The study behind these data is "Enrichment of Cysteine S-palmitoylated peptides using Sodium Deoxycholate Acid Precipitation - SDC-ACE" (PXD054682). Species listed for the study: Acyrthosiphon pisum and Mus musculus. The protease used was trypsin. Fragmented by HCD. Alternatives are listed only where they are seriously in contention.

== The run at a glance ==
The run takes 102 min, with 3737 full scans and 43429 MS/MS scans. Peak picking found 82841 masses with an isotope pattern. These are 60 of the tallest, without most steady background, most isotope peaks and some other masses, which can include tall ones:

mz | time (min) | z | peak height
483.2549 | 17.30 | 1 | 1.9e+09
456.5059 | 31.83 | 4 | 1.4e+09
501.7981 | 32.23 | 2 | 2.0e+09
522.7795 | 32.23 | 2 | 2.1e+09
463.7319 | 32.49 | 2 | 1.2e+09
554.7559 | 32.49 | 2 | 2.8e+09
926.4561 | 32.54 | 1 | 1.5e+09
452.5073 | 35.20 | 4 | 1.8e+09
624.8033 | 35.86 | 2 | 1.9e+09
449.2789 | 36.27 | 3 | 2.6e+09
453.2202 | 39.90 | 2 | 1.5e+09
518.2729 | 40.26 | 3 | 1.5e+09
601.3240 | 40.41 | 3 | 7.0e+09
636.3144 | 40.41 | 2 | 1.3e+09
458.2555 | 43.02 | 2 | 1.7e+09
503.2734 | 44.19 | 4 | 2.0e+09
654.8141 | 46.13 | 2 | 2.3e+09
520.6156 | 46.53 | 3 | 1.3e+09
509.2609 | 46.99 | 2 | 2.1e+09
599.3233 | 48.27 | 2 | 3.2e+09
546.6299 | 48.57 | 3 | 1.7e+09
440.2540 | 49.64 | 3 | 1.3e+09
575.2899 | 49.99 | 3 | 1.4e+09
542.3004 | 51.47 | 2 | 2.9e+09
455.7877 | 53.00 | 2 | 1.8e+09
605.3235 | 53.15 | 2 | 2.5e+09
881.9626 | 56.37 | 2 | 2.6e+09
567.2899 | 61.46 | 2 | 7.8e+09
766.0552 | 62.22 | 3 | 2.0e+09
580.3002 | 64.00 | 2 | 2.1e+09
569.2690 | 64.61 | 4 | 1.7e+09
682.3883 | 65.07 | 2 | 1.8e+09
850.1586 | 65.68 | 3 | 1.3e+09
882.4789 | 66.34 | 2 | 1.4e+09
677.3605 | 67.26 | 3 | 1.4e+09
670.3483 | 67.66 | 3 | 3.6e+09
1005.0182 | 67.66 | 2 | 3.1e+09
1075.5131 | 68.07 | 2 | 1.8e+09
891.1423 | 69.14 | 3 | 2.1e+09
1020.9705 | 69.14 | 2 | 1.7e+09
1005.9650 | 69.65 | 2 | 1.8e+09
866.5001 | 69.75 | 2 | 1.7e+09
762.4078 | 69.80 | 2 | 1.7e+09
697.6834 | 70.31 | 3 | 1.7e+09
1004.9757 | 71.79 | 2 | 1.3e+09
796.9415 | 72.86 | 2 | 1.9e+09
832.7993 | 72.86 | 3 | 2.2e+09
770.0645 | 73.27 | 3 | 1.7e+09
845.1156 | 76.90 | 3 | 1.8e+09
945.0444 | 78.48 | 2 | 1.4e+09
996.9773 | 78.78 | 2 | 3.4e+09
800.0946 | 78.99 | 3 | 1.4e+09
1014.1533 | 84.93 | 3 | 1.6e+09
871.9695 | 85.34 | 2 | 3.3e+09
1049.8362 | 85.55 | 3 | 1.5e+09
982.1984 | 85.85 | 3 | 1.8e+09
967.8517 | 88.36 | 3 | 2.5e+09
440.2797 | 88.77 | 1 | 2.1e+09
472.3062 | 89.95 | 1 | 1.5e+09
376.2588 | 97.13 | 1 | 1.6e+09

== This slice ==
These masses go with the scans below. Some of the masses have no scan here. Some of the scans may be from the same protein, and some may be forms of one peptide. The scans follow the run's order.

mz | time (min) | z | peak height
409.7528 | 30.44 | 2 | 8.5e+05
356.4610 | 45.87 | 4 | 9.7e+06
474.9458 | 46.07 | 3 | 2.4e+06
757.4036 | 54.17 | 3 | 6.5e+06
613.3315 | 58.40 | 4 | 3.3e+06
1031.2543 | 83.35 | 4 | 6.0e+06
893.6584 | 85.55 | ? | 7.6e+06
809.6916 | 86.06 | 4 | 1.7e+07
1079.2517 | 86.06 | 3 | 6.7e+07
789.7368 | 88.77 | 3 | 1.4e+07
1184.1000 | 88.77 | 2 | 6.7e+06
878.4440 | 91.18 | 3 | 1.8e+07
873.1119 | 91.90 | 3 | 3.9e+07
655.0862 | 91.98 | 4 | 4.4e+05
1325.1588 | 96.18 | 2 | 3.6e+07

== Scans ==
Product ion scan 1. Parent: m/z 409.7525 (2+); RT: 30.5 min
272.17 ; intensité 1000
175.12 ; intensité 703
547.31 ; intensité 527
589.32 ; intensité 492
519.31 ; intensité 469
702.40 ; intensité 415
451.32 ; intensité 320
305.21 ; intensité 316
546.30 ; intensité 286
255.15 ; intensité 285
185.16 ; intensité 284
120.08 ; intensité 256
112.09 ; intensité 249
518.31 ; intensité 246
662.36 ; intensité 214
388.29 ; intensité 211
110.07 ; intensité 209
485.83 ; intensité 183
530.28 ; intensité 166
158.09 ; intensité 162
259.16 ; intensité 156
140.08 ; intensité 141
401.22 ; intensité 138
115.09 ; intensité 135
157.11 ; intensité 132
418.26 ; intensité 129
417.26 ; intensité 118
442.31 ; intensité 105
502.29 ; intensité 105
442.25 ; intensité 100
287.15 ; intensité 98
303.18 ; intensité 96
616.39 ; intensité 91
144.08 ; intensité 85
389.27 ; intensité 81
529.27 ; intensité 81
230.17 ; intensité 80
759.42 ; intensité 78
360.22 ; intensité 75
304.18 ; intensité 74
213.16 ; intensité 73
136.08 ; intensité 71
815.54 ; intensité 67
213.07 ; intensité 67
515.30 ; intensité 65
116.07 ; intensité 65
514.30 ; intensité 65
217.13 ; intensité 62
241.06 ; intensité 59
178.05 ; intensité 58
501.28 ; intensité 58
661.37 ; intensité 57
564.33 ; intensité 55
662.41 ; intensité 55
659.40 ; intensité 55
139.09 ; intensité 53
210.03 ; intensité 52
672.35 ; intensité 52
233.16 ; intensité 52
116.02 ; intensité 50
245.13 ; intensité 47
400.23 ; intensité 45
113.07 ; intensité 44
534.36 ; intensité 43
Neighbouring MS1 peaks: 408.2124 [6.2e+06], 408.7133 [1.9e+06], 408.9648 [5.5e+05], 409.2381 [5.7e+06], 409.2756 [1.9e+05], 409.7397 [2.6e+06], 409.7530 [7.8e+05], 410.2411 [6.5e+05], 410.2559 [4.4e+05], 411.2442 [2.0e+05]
Best hit: VLFRGAR - 0.98
Protein: Glycine dehydrogenase (decarboxylating), mitochondrial (Gldc, Q91W43)
Annotation: {"175.12": "y1", "589.32": "y5-17", "702.40": "y6-17", "185.16": "a2", "120.08": "Imm-F", "112.09": "Imm-R-17", "158.09": "y1-17", "157.11": "y1-18", "417.26": "internal-LFR", "442.25": "y4-17", "303.18": "y3", "360.22": "y6^2+", "213.16": "b2"}

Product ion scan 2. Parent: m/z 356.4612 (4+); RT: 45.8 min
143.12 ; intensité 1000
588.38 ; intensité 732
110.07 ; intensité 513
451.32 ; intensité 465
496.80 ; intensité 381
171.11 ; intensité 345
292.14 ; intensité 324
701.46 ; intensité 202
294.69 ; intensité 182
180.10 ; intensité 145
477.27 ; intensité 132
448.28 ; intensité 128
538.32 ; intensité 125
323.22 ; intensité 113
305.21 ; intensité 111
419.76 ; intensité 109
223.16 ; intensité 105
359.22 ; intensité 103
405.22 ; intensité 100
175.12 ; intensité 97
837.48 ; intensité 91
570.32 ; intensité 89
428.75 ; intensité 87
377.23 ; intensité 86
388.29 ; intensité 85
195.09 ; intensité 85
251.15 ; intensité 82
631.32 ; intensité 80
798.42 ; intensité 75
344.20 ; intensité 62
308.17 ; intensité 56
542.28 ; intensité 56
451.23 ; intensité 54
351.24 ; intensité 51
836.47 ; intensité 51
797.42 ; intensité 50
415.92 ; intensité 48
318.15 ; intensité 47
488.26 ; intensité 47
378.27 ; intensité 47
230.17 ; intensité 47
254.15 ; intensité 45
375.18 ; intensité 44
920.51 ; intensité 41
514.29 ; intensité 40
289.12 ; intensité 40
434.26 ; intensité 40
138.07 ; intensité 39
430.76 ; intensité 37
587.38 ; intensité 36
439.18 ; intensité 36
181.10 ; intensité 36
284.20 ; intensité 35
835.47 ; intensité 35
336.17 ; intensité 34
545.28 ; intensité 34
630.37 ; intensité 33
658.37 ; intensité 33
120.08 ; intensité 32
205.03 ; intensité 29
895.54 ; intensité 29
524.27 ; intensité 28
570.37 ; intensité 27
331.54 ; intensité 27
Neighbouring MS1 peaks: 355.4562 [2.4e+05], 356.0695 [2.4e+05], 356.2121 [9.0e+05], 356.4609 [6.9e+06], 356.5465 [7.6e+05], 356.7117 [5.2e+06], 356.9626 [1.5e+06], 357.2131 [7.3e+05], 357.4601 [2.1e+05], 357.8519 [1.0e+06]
Best hit: IGIM[+15.9949]PGHIHK[+304.2071] - 0.95
Protein: Succinate--CoA ligase [ADP/GDP-forming] subunit alpha, mitochondrial (Suclg1, Q9WUM5)
Annotation: {"143.12": "a2", "588.38": "y2", "110.07": "Imm-H", "451.32": "y1", "496.80": "y6^2+", "171.11": "b2", "292.14": "internal-PGH", "701.46": "y3", "294.69": "y2^2+", "448.28": "y5^2+", "538.32": "y7-64^2+", "305.21": "whole tag", "419.76": "y4^2+", "223.16": "internal-HI-28", "405.22": "internal-PGHI", "570.32": "y7^2+", "195.09": "internal-GH", "251.15": "internal-HI", "308.17": "internal-GHI", "542.28": "internal-PGHIH", "351.24": "y3^2+", "318.15": "internal-GIM[+15.9949]", "439.18": "internal-M[+15.9949]PGH", "284.20": "b3", "658.37": "b7-64", "895.54": "y5", "570.37": "y2-18", "331.54": "y6^3+"}

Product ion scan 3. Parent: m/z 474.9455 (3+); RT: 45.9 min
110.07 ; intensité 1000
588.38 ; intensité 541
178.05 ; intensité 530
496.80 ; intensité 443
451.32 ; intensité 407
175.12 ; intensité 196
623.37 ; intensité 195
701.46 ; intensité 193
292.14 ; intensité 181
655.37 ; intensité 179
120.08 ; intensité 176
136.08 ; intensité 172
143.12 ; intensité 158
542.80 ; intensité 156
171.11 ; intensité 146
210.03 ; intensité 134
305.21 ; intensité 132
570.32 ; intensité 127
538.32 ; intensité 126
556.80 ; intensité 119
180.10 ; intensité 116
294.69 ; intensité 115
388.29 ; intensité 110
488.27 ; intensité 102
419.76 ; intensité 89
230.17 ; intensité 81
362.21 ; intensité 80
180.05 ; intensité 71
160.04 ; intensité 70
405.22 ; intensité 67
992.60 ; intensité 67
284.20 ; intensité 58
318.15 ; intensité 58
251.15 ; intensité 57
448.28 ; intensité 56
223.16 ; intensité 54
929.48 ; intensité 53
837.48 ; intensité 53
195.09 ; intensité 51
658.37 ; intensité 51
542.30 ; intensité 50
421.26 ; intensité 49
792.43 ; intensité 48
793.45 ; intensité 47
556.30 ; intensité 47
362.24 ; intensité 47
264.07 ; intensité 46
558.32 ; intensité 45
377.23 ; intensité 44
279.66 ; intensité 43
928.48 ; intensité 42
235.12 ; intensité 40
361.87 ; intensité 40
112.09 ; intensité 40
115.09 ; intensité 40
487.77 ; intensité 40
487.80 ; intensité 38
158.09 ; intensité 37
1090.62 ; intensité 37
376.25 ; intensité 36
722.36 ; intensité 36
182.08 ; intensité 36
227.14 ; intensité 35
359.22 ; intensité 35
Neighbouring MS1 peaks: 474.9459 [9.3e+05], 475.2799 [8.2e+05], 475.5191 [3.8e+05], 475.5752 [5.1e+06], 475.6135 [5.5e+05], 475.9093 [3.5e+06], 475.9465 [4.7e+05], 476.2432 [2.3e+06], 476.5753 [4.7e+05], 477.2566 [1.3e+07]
Same neutral mass as scan 2, in a different charge state and at about the same time. The peaks in common include scan 2's y1, y2, y2^2+, y3, y4^2+, y5^2+, y6^2+ and y7^2+.
Best hit: IGIM[+15.9949]PGHIHK[+304.2071] - 0.99
Protein: Succinate--CoA ligase [ADP/GDP-forming] subunit alpha, mitochondrial (Suclg1, Q9WUM5)
Annotation: {"110.07": "Imm-H", "588.38": "y2", "496.80": "y6^2+", "451.32": "y1", "623.37": "y9-64^2+", "701.46": "y3", "292.14": "internal-PGH", "655.37": "y9^2+", "143.12": "a2", "171.11": "b2", "305.21": "whole tag", "570.32": "y7^2+", "538.32": "y7-64^2+", "294.69": "y2^2+", "419.76": "y4^2+", "405.22": "internal-PGHI", "992.60": "y6", "284.20": "b3", "318.15": "internal-GIM[+15.9949]", "251.15": "internal-HI", "448.28": "y5^2+", "223.16": "internal-HI-28", "195.09": "internal-GH", "658.37": "b7-64", "722.36": "b7"}

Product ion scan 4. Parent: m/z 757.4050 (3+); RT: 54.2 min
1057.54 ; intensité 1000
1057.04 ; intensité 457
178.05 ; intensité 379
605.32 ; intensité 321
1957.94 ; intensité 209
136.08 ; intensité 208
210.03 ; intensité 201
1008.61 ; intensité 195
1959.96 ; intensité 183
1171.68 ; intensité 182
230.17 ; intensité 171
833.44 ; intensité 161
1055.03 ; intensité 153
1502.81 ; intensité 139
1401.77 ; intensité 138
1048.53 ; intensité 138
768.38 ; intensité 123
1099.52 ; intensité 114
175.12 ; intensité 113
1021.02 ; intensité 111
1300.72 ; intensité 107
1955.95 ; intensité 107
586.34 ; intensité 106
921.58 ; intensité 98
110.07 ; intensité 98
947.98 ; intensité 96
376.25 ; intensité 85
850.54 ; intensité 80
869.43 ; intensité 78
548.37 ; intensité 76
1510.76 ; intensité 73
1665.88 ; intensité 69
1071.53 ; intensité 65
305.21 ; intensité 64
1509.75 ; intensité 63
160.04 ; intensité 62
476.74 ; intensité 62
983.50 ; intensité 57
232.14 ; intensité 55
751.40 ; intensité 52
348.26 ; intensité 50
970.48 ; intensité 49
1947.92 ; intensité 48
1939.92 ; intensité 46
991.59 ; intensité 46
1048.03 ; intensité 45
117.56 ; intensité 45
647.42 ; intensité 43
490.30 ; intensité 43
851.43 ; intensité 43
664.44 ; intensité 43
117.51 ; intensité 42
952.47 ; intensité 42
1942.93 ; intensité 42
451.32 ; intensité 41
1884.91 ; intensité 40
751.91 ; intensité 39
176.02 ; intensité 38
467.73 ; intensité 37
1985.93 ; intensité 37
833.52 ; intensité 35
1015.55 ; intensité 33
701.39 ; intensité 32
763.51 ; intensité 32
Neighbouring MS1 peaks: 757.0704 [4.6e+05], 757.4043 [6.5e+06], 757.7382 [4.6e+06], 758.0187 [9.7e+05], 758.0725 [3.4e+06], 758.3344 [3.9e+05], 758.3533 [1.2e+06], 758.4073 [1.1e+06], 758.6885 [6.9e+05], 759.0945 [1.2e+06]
Best hit: [+304.2071]-ANDYTTEYSASVK[+304.2071]GR - 0.99
Protein: Ig heavy chain V regions TEPC 15/S107/HPCM1/HPCM2/HPCM3 (P01787)
Annotation: {"605.32": "b3", "136.08": "Imm-Y", "1008.61": "y7", "1171.68": "y8", "833.44": "y12^2+", "1502.81": "y11", "1401.77": "y10", "768.38": "b4", "1099.52": "b7", "175.12": "y1", "1300.72": "y9", "586.34": "y8^2+", "921.58": "y6", "947.98": "y14^2+", "376.25": "b1", "850.54": "y5", "869.43": "b5", "1665.88": "y12", "1071.53": "a7", "305.21": "whole tag", "232.14": "y2", "751.40": "parent-18^3+", "348.26": "a1", "970.48": "b6", "991.59": "y7-17", "647.42": "y3-17", "490.30": "b2", "851.43": "b5-18", "664.44": "y3", "952.47": "b6-18", "751.91": "y11^2+", "833.52": "y5-17", "701.39": "y10^2+", "763.51": "y4"}

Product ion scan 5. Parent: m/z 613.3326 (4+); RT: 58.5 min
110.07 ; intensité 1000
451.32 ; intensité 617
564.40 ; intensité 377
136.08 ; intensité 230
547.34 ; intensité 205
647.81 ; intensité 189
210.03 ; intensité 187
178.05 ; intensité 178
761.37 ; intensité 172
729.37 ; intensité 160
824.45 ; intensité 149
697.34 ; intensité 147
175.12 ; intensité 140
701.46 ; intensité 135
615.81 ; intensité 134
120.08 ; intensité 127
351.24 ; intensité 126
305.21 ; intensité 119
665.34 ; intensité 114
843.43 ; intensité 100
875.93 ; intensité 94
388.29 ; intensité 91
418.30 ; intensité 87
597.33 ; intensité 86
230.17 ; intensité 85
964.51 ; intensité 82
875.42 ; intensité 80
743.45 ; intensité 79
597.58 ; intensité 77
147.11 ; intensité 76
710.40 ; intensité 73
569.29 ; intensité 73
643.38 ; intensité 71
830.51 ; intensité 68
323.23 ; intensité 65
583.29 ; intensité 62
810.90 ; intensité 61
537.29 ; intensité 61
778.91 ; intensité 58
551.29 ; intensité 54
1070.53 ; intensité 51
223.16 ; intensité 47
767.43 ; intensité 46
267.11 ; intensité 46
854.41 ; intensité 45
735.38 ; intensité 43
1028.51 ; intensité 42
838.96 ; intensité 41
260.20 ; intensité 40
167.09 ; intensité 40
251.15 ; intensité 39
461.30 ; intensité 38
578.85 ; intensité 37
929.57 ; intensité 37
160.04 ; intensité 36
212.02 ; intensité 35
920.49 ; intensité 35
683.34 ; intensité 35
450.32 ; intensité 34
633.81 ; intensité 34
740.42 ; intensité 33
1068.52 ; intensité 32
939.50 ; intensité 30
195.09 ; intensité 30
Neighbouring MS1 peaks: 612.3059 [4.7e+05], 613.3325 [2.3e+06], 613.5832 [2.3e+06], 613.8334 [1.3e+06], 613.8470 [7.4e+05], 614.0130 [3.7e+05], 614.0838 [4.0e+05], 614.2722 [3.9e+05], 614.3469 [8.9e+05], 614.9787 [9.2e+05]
Best hit: [+304.2071]-LEYGGM[+15.9949]GHEVQVEHIK[+304.2071] - 0.99
Protein: Carboxymethylenebutenolidase homolog (Cmbl, Q8R1G2)
Annotation: {"110.07": "Imm-H", "451.32": "y1", "564.40": "y2", "136.08": "Imm-Y", "547.34": "b2", "647.81": "b9^2+", "761.37": "b11^2+", "824.45": "b5", "697.34": "b10^2+", "701.46": "y3", "351.24": "y3^2+", "305.21": "whole tag", "875.93": "b13^2+ M+1", "418.30": "b1", "597.33": "parent-64^4+", "964.51": "b7-64", "875.42": "b13^2+", "597.58": "parent-64^4+ M+1", "710.40": "b3", "643.38": "y8^2+", "830.51": "y4", "583.29": "b8^2+", "810.90": "b12^2+", "223.16": "internal-HI-28", "767.43": "b4", "267.11": "internal-HE", "1028.51": "b7", "167.09": "internal-GH-28", "251.15": "internal-HI", "578.85": "y7^2+", "929.57": "y5", "740.42": "y10^2+", "195.09": "internal-GH"}

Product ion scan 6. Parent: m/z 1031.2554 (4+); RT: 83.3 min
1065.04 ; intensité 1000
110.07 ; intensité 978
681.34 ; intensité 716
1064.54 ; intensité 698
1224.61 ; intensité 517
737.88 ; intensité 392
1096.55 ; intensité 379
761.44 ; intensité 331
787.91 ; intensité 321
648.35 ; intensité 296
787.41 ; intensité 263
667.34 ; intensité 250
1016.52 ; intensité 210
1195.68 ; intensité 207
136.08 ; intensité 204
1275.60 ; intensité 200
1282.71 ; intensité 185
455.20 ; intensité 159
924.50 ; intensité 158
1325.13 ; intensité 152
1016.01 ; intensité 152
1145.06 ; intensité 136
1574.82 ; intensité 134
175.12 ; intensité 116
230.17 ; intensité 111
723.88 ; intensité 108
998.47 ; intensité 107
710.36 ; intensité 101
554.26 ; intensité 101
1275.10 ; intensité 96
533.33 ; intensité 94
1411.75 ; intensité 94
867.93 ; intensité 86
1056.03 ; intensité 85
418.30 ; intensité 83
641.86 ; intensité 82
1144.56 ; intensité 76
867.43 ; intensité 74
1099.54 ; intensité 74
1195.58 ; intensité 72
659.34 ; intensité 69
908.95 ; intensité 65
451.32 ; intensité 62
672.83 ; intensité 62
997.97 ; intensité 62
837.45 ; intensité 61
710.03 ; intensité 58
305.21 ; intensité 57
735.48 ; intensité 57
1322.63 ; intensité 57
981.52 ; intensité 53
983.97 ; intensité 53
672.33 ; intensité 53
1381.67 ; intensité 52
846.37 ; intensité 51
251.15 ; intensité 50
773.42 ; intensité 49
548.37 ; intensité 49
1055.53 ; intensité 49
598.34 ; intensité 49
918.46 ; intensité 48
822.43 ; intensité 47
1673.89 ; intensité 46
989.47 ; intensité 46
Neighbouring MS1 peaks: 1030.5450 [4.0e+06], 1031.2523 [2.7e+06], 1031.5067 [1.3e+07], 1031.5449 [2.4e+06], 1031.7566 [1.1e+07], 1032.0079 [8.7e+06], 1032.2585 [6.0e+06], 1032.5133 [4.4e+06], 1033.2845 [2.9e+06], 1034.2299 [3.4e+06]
Best hit: [+304.2071]-IDDIYGDQHLVC[+57.0215]TC[+57.0215]PPMEVYESPFSEQK[+304.2071]R - 0.99
Protein: Glycine dehydrogenase (decarboxylating), mitochondrial (Gldc, Q91W43)
Annotation: {"1065.04": "y15^2+ M+1", "110.07": "Imm-H", "681.34": "b9^2+", "1064.54": "y15^2+", "1224.61": "b8", "737.88": "b10^2+", "1096.55": "b7", "761.44": "b4", "787.91": "y10^2+", "648.35": "b3", "787.41": "b11^2+", "1016.52": "y14^2+ M+1", "1195.68": "y7", "136.08": "Imm-Y", "1275.60": "y18^2+ M+1", "1282.71": "y8", "455.20": "internal-PPME", "924.50": "b5", "1016.01": "y14^2+", "1145.06": "y16^2+ M+1", "1574.82": "y10", "175.12": "y1", "998.47": "b14^2+ M+1", "710.36": "y15^3+ M+1", "554.26": "internal-PPMEV", "1275.10": "y18^2+", "533.33": "b2", "1411.75": "y9", "867.93": "b12^2+ M+1", "1056.03": "y15-17^2+", "418.30": "b1", "641.86": "y8^2+", "1144.56": "y16^2+", "867.43": "b12^2+", "908.95": "b13-18^2+", "672.83": "b9-17^2+", "997.97": "b14^2+", "837.45": "y11^2+", "710.03": "y15^3+", "305.21": "whole tag", "735.48": "y3", "981.52": "b6", "672.33": "b9-18^2+", "251.15": "internal-HL", "1055.53": "y15-18^2+", "598.34": "y7^2+", "1673.89": "y11"}

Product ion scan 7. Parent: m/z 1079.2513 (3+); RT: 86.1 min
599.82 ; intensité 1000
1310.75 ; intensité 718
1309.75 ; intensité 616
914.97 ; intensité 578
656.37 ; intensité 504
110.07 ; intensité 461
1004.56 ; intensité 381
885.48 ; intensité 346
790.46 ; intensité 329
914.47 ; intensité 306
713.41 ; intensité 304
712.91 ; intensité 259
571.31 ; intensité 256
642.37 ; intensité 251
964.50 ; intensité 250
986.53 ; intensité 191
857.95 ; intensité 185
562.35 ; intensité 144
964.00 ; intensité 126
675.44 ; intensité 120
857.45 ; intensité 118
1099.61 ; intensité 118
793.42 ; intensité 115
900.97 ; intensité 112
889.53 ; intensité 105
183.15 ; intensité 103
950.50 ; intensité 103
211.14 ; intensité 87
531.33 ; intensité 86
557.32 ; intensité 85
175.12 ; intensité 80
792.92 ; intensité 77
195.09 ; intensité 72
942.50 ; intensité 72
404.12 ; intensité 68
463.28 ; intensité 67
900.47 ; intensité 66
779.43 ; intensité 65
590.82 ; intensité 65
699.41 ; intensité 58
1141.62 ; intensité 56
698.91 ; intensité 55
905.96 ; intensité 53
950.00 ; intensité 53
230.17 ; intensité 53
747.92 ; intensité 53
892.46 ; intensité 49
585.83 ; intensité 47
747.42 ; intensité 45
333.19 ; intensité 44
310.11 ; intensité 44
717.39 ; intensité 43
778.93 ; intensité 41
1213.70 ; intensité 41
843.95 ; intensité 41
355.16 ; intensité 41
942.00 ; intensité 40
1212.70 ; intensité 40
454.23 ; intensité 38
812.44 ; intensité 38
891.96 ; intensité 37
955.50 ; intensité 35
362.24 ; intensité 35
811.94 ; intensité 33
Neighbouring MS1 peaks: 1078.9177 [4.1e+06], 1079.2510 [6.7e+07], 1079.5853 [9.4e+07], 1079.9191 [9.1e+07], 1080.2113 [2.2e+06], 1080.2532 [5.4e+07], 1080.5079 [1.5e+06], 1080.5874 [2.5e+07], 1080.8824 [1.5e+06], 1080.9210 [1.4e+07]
Best hit: [+304.2071]-GTVIDVDHGIIC[+57.0215]ENVPIITPAGEVVASR - 0.99
Protein: ATP-binding cassette sub-family D member 2 (Abcd2, Q61285)
Annotation: {"599.82": "b9^2+", "1310.75": "y13 M+1", "1309.75": "y13", "914.97": "b14^2+ M+1", "656.37": "b10^2+", "110.07": "Imm-H", "1004.56": "b7", "885.48": "y9", "790.46": "b5", "914.47": "b14^2+", "713.41": "b11^2+ M+1", "712.91": "b11^2+", "571.31": "b8^2+", "964.50": "b15^2+ M+1", "986.53": "y10", "857.95": "b13^2+ M+1", "562.35": "b3", "964.00": "b15^2+", "675.44": "b4", "857.45": "b13^2+", "1099.61": "y11", "793.42": "b12^2+ M+1", "889.53": "b6", "183.15": "internal-PI-28", "211.14": "internal-PI", "531.33": "y5", "175.12": "y1", "792.92": "b12^2+", "195.09": "internal-HG", "404.12": "internal-C[+57.0215]EN", "463.28": "b2", "590.82": "b9-18^2+", "1141.62": "b8", "905.96": "b14-17^2+", "333.19": "y3", "310.11": "internal-DHG", "717.39": "y7", "1213.70": "y12 M+1", "355.16": "internal-PAGE", "1212.70": "y12", "454.23": "internal-PAGEV", "955.50": "b15-17^2+", "362.24": "b1"}

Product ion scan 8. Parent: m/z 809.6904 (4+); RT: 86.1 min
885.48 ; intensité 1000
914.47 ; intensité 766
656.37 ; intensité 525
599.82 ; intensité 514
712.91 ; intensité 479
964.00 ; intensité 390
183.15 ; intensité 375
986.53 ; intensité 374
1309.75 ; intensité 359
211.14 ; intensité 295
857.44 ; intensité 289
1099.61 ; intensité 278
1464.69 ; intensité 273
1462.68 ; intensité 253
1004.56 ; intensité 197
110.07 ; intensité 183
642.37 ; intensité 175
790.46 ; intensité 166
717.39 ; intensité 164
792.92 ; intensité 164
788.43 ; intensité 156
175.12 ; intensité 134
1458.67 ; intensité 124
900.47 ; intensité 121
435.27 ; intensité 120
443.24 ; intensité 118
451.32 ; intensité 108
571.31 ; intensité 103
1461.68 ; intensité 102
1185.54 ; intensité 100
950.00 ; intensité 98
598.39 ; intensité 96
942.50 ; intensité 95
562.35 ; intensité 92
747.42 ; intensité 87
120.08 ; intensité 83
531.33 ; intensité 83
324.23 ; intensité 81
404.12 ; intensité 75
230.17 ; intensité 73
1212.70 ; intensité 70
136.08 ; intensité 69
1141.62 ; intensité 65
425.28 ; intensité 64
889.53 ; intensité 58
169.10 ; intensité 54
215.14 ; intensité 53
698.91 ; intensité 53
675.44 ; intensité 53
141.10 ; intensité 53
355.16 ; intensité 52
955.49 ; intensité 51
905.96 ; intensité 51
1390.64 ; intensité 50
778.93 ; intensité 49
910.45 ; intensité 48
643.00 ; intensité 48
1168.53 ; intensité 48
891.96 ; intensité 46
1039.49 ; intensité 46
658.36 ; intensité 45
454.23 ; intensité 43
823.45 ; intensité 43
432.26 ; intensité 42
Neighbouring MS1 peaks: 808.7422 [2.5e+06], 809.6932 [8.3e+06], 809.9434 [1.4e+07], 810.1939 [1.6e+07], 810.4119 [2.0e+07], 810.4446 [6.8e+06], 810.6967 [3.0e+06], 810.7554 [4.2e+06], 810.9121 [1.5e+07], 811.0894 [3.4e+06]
The same neutral mass as scan 7, in a different charge state and at about the same time. Recurring here: scan 7's y1, y5, y7, y9, y10, y11, y12 and y13.
Best hit: [+304.2071]-GTVIDVDHGIIC[+57.0215]ENVPIITPAGEVVASR - 0.99
Protein: ATP-binding cassette sub-family D member 2 (Abcd2, Q61285)
Annotation: {"885.48": "y9", "914.47": "b14^2+", "656.37": "b10^2+", "599.82": "b9^2+", "712.91": "b11^2+", "964.00": "b15^2+", "183.15": "internal-PI-28", "986.53": "y10", "1309.75": "y13", "211.14": "internal-PI", "857.44": "b13^2+", "1099.61": "y11", "1004.56": "b7", "110.07": "Imm-H", "790.46": "b5", "717.39": "y7", "792.92": "b12^2+", "788.43": "y8", "175.12": "y1", "443.24": "y9^2+", "571.31": "b8^2+", "562.35": "b3", "531.33": "y5", "324.23": "internal-PII", "404.12": "internal-C[+57.0215]EN", "1212.70": "y12", "1141.62": "b8", "425.28": "internal-PIIT", "889.53": "b6", "169.10": "internal-PA", "215.14": "internal-IT", "675.44": "b4", "141.10": "internal-PA-28", "355.16": "internal-PAGE", "955.49": "b15-17^2+", "905.96": "b14-17^2+", "454.23": "internal-PAGEV", "432.26": "y4"}
Likely co-fragmented peptide: [+304.2071]-FEELC[+57.0215]SDLFR [z=2] - y3 435.27, b4 823.45, y7 910.45, y8 1039.49, y9 1168.53, b7 1185.54

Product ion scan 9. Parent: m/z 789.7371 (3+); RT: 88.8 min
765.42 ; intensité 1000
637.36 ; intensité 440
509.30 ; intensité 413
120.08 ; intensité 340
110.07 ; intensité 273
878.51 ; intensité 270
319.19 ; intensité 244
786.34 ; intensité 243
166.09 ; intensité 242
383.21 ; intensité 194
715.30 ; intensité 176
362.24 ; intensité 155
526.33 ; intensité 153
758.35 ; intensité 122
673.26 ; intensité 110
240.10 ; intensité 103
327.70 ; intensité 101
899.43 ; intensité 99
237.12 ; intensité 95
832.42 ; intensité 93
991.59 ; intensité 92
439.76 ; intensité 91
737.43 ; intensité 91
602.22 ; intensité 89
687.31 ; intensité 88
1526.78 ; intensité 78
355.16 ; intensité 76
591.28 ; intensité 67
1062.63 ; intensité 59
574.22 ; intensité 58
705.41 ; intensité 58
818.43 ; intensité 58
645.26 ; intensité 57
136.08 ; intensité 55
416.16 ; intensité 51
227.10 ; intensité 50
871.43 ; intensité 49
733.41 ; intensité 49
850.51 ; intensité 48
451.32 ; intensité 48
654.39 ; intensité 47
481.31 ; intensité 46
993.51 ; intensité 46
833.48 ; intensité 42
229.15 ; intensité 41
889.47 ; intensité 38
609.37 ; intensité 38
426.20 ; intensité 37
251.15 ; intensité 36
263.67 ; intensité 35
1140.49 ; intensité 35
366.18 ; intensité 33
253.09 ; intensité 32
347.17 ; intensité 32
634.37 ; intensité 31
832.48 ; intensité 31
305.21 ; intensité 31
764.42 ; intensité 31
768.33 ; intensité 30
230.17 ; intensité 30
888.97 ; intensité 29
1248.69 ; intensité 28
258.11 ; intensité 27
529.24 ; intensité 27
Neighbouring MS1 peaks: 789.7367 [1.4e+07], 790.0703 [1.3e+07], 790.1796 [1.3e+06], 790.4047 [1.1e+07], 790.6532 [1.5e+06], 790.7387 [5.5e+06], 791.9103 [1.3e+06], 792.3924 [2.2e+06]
Best hit: [+304.2071]-GFQQILAGEYDHLPEQAF - 0.99
Protein: ATP synthase F(1) complex catalytic subunit beta, mitochondrial (Atp5f1b, P56480)
Annotation: {"765.42": "b4", "637.36": "b3", "509.30": "b2", "120.08": "Imm-F", "110.07": "Imm-H", "878.51": "b5", "166.09": "y1", "362.24": "b1", "240.10": "internal-EQ-18", "237.12": "y2", "832.42": "b12^2+", "991.59": "b6", "737.43": "a4", "1526.78": "b11", "355.16": "internal-PEQ", "591.28": "y5", "1062.63": "b7", "136.08": "Imm-Y", "416.16": "internal-YDH", "227.10": "internal-PE", "850.51": "a5", "481.31": "a2", "993.51": "b15-17^2+", "889.47": "b13^2+ M+1", "609.37": "a3", "426.20": "internal-PEQA", "251.15": "internal-HL", "366.18": "internal-DHL", "253.09": "internal-DH", "347.17": "y3-18", "305.21": "whole tag", "888.97": "b13^2+", "1248.69": "b9", "258.11": "internal-EQ", "529.24": "internal-YDHL"}

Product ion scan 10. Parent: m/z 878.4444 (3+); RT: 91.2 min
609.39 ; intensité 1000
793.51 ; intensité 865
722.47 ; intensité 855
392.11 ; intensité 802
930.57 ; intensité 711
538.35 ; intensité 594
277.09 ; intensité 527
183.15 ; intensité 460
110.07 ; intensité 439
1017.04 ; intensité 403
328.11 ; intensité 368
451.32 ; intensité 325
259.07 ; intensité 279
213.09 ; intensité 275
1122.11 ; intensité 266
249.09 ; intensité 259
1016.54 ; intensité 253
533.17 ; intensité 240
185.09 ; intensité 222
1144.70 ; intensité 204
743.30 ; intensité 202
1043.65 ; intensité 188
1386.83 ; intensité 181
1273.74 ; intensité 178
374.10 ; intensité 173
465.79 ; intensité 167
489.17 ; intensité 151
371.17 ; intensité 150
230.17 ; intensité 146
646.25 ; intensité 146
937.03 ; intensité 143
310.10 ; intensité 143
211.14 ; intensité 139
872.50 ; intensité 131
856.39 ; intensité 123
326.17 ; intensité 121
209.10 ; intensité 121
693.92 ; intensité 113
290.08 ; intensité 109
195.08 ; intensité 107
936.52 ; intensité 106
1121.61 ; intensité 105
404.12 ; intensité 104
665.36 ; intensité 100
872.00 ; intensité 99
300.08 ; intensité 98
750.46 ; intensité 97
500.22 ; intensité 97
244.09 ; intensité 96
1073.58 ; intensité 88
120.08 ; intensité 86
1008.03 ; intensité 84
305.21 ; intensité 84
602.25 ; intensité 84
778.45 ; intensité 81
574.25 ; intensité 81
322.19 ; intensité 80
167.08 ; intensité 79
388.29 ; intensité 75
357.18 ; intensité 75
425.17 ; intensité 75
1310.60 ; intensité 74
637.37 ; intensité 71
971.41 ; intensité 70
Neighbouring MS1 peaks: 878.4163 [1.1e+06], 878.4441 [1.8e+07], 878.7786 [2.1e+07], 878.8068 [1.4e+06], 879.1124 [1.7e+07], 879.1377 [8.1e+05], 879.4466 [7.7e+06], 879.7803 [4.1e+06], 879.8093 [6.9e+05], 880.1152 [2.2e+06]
Best hit: M[+15.9949]EDPIC[+57.0215]ENEILETLHAIASK[+304.2071] - 0.99
Protein: Glycine dehydrogenase (decarboxylating), mitochondrial (Gldc, Q91W43)
Annotation: {"609.39": "y3", "793.51": "y5", "722.47": "y4", "392.11": "b3", "930.57": "y6", "538.35": "y2", "277.09": "b2", "183.15": "internal-PI-28", "110.07": "Imm-H", "1017.04": "y15^2+ M+1", "328.11": "b3-64", "451.32": "y1", "259.07": "b2-18", "213.09": "b2-64", "1122.11": "y17^2+ M+1", "249.09": "a2", "1016.54": "y15^2+", "533.17": "internal-C[+57.0215]ENE", "1144.70": "y8", "743.30": "internal-PIC[+57.0215]ENE", "1043.65": "y7", "1386.83": "y10", "1273.74": "y9", "374.10": "b3-18", "465.79": "y6^2+", "489.17": "b4", "371.17": "internal-PIC[+57.0215]", "937.03": "y14^2+ M+1", "211.14": "internal-PI", "872.50": "y13^2+ M+1", "326.17": "internal-DPI", "209.10": "internal-HA", "693.92": "y10^2+", "290.08": "internal-C[+57.0215]E", "936.52": "y14^2+", "1121.61": "y17^2+", "404.12": "internal-C[+57.0215]EN", "872.00": "y13^2+", "750.46": "y11^2+", "500.22": "internal-PIC[+57.0215]E", "244.09": "internal-EN", "1008.03": "y15-17^2+", "305.21": "whole tag", "602.25": "b5", "574.25": "a5", "322.19": "internal-LHA", "357.18": "internal-NEI", "425.17": "b4-64", "637.37": "y9^2+"}

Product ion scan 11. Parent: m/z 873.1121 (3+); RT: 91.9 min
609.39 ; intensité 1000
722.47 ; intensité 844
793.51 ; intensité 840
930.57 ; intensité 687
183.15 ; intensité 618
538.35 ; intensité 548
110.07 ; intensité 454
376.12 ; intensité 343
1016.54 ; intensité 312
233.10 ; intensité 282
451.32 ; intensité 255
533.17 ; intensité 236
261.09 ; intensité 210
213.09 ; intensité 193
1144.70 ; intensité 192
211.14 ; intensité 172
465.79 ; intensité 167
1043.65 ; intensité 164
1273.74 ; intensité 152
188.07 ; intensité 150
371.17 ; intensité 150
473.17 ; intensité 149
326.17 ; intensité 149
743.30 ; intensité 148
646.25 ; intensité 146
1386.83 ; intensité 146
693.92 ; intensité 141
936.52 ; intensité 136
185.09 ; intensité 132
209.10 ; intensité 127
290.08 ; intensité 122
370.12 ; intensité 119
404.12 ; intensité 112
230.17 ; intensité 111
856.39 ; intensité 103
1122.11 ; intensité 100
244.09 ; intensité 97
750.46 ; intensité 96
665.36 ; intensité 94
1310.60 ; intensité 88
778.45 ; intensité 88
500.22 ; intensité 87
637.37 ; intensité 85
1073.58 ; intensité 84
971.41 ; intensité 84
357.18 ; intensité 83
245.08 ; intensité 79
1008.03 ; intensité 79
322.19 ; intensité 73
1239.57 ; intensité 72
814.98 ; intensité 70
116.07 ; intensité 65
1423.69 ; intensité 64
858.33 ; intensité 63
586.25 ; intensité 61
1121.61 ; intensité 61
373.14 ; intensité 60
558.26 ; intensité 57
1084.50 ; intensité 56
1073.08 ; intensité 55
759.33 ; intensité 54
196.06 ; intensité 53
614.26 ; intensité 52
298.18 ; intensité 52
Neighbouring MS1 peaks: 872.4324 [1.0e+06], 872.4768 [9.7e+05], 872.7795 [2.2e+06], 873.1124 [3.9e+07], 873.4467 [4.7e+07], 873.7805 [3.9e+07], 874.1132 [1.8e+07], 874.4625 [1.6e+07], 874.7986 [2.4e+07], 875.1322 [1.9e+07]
Against scan 10, this peptide measures about 16.00 Da lighter. Recurring here: that scan's y9, y9^2+, y10, y10^2+, y11^2+, y14^2+, y15^2+ and y17^2+. Moved by the same mass: scan 10's b2 to 261.09, b3 to 376.12, b4 to 473.17, b5 to 586.25.
Best hit: MEDPIC[+57.0215]ENEILETLHAIASK[+304.2071] - 0.99
Protein: Glycine dehydrogenase (decarboxylating), mitochondrial (Gldc, Q91W43)
Annotation: {"609.39": "y3", "722.47": "y4", "793.51": "y5", "930.57": "y6", "183.15": "internal-PI-28", "538.35": "y2", "110.07": "Imm-H", "376.12": "b3", "1016.54": "y15^2+", "233.10": "a2", "451.32": "y1", "533.17": "internal-C[+57.0215]ENE", "261.09": "b2", "213.09": "internal-DP", "1144.70": "y8", "211.14": "internal-PI", "465.79": "y6^2+", "1043.65": "y7", "1273.74": "y9", "371.17": "internal-PIC[+57.0215]", "473.17": "b4", "326.17": "internal-DPI", "743.30": "internal-PIC[+57.0215]ENE", "1386.83": "y10", "693.92": "y10^2+", "936.52": "y14^2+", "185.09": "internal-DP-28", "209.10": "internal-HA", "290.08": "internal-C[+57.0215]E", "404.12": "internal-C[+57.0215]EN", "1122.11": "y17^2+ M+1", "244.09": "internal-EN", "750.46": "y11^2+", "500.22": "internal-PIC[+57.0215]E", "637.37": "y9^2+", "1073.58": "y16^2+ M+1", "357.18": "internal-NEI", "245.08": "internal-ED", "1008.03": "y15-17^2+", "322.19": "internal-LHA", "814.98": "y12^2+", "586.25": "b5", "1121.61": "y17^2+", "373.14": "internal-ENE", "558.26": "a5", "1073.08": "y16^2+", "614.26": "internal-PIC[+57.0215]EN"}

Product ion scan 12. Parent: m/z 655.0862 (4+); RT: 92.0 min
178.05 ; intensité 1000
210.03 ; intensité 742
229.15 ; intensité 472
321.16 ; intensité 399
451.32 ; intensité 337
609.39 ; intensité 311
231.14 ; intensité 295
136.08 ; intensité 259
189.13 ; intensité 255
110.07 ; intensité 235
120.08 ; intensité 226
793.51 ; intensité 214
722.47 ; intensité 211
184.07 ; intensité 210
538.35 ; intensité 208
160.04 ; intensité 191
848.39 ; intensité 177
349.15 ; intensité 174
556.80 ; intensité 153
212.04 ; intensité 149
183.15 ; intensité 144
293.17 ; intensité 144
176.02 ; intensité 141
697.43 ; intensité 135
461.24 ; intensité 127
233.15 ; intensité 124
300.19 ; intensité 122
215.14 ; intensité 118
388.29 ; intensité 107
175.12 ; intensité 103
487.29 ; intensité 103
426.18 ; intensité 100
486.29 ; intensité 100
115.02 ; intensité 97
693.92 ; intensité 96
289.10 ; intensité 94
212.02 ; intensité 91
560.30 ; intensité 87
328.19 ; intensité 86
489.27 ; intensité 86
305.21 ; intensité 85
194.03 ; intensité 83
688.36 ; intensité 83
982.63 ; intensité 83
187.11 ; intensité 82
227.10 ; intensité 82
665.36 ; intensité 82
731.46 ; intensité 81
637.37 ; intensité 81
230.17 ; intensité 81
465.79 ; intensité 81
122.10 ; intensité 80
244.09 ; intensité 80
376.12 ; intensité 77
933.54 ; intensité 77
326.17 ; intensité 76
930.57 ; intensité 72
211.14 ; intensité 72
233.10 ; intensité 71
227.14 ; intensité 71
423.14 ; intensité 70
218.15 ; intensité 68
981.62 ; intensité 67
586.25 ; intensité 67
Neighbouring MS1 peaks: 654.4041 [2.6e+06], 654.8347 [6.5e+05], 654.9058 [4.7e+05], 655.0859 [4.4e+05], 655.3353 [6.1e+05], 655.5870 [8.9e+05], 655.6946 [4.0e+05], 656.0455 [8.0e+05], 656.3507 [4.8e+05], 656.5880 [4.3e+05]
Same neutral mass as scan 11, at another charge and at about the same time. Shared peaks include that scan's y2, y3, y4, y5, y6, y6^2+, y9^2+ and y10^2+.
Best hit: MEDPIC[+57.0215]ENEILETLHAIASK[+304.2071] - 0.99
Protein: Glycine dehydrogenase (decarboxylating), mitochondrial (Gldc, Q91W43)
Annotation: {"451.32": "y1", "609.39": "y3", "110.07": "Imm-H", "793.51": "y5", "722.47": "y4", "538.35": "y2", "693.92": "y10^2+", "305.21": "whole tag", "637.37": "y9^2+", "465.79": "y6^2+", "376.12": "b3", "326.17": "internal-DPI", "930.57": "y6", "233.10": "a2", "586.25": "b5"}

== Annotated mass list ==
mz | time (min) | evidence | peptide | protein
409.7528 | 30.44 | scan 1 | VLFRGAR | Gldc
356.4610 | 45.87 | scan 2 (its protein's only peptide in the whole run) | IGIM[+15.9949]PGHIHK[+304.2071] | Suclg1 (rests on one peptide)
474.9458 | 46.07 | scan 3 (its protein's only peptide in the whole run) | IGIM[+15.9949]PGHIHK[+304.2071] | Suclg1 (rests on one peptide)
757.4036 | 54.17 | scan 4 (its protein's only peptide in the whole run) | [+304.2071]-ANDYTTEYSASVK[+304.2071]GR | Ig heavy chain V regions TEPC 15/S107/HPCM1/HPCM2/HPCM3 (P01787) (rests on one peptide)
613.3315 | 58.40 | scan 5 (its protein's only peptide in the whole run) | [+304.2071]-LEYGGM[+15.9949]GHEVQVEHIK[+304.2071] | Cmbl (rests on one peptide)
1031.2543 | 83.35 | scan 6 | [+304.2071]-IDDIYGDQHLVC[+57.0215]TC[+57.0215]PPMEVYESPFSEQK[+304.2071]R | Gldc
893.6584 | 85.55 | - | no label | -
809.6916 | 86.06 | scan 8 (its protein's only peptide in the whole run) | [+304.2071]-GTVIDVDHGIIC[+57.0215]ENVPIITPAGEVVASR | Abcd2 (rests on one peptide)
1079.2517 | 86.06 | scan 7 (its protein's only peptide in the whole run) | [+304.2071]-GTVIDVDHGIIC[+57.0215]ENVPIITPAGEVVASR | Abcd2 (rests on one peptide)
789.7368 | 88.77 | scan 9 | [+304.2071]-GFQQILAGEYDHLPEQAF | Atp5f1b
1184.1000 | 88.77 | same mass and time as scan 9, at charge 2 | [+304.2071]-GFQQILAGEYDHLPEQAF | Atp5f1b
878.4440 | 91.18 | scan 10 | M[+15.9949]EDPIC[+57.0215]ENEILETLHAIASK[+304.2071] | Gldc
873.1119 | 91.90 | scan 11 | MEDPIC[+57.0215]ENEILETLHAIASK[+304.2071] | Gldc
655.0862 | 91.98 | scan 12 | MEDPIC[+57.0215]ENEILETLHAIASK[+304.2071] | Gldc
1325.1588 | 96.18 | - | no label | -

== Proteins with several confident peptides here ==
- Scans 1, 6, 10, 11 and 12: 3 peptides of Glycine dehydrogenase (decarboxylating), mitochondrial (Gldc, Q91W43). These scans cover residues 112-131, 855-861 and 994-1022 of its 1025 residues.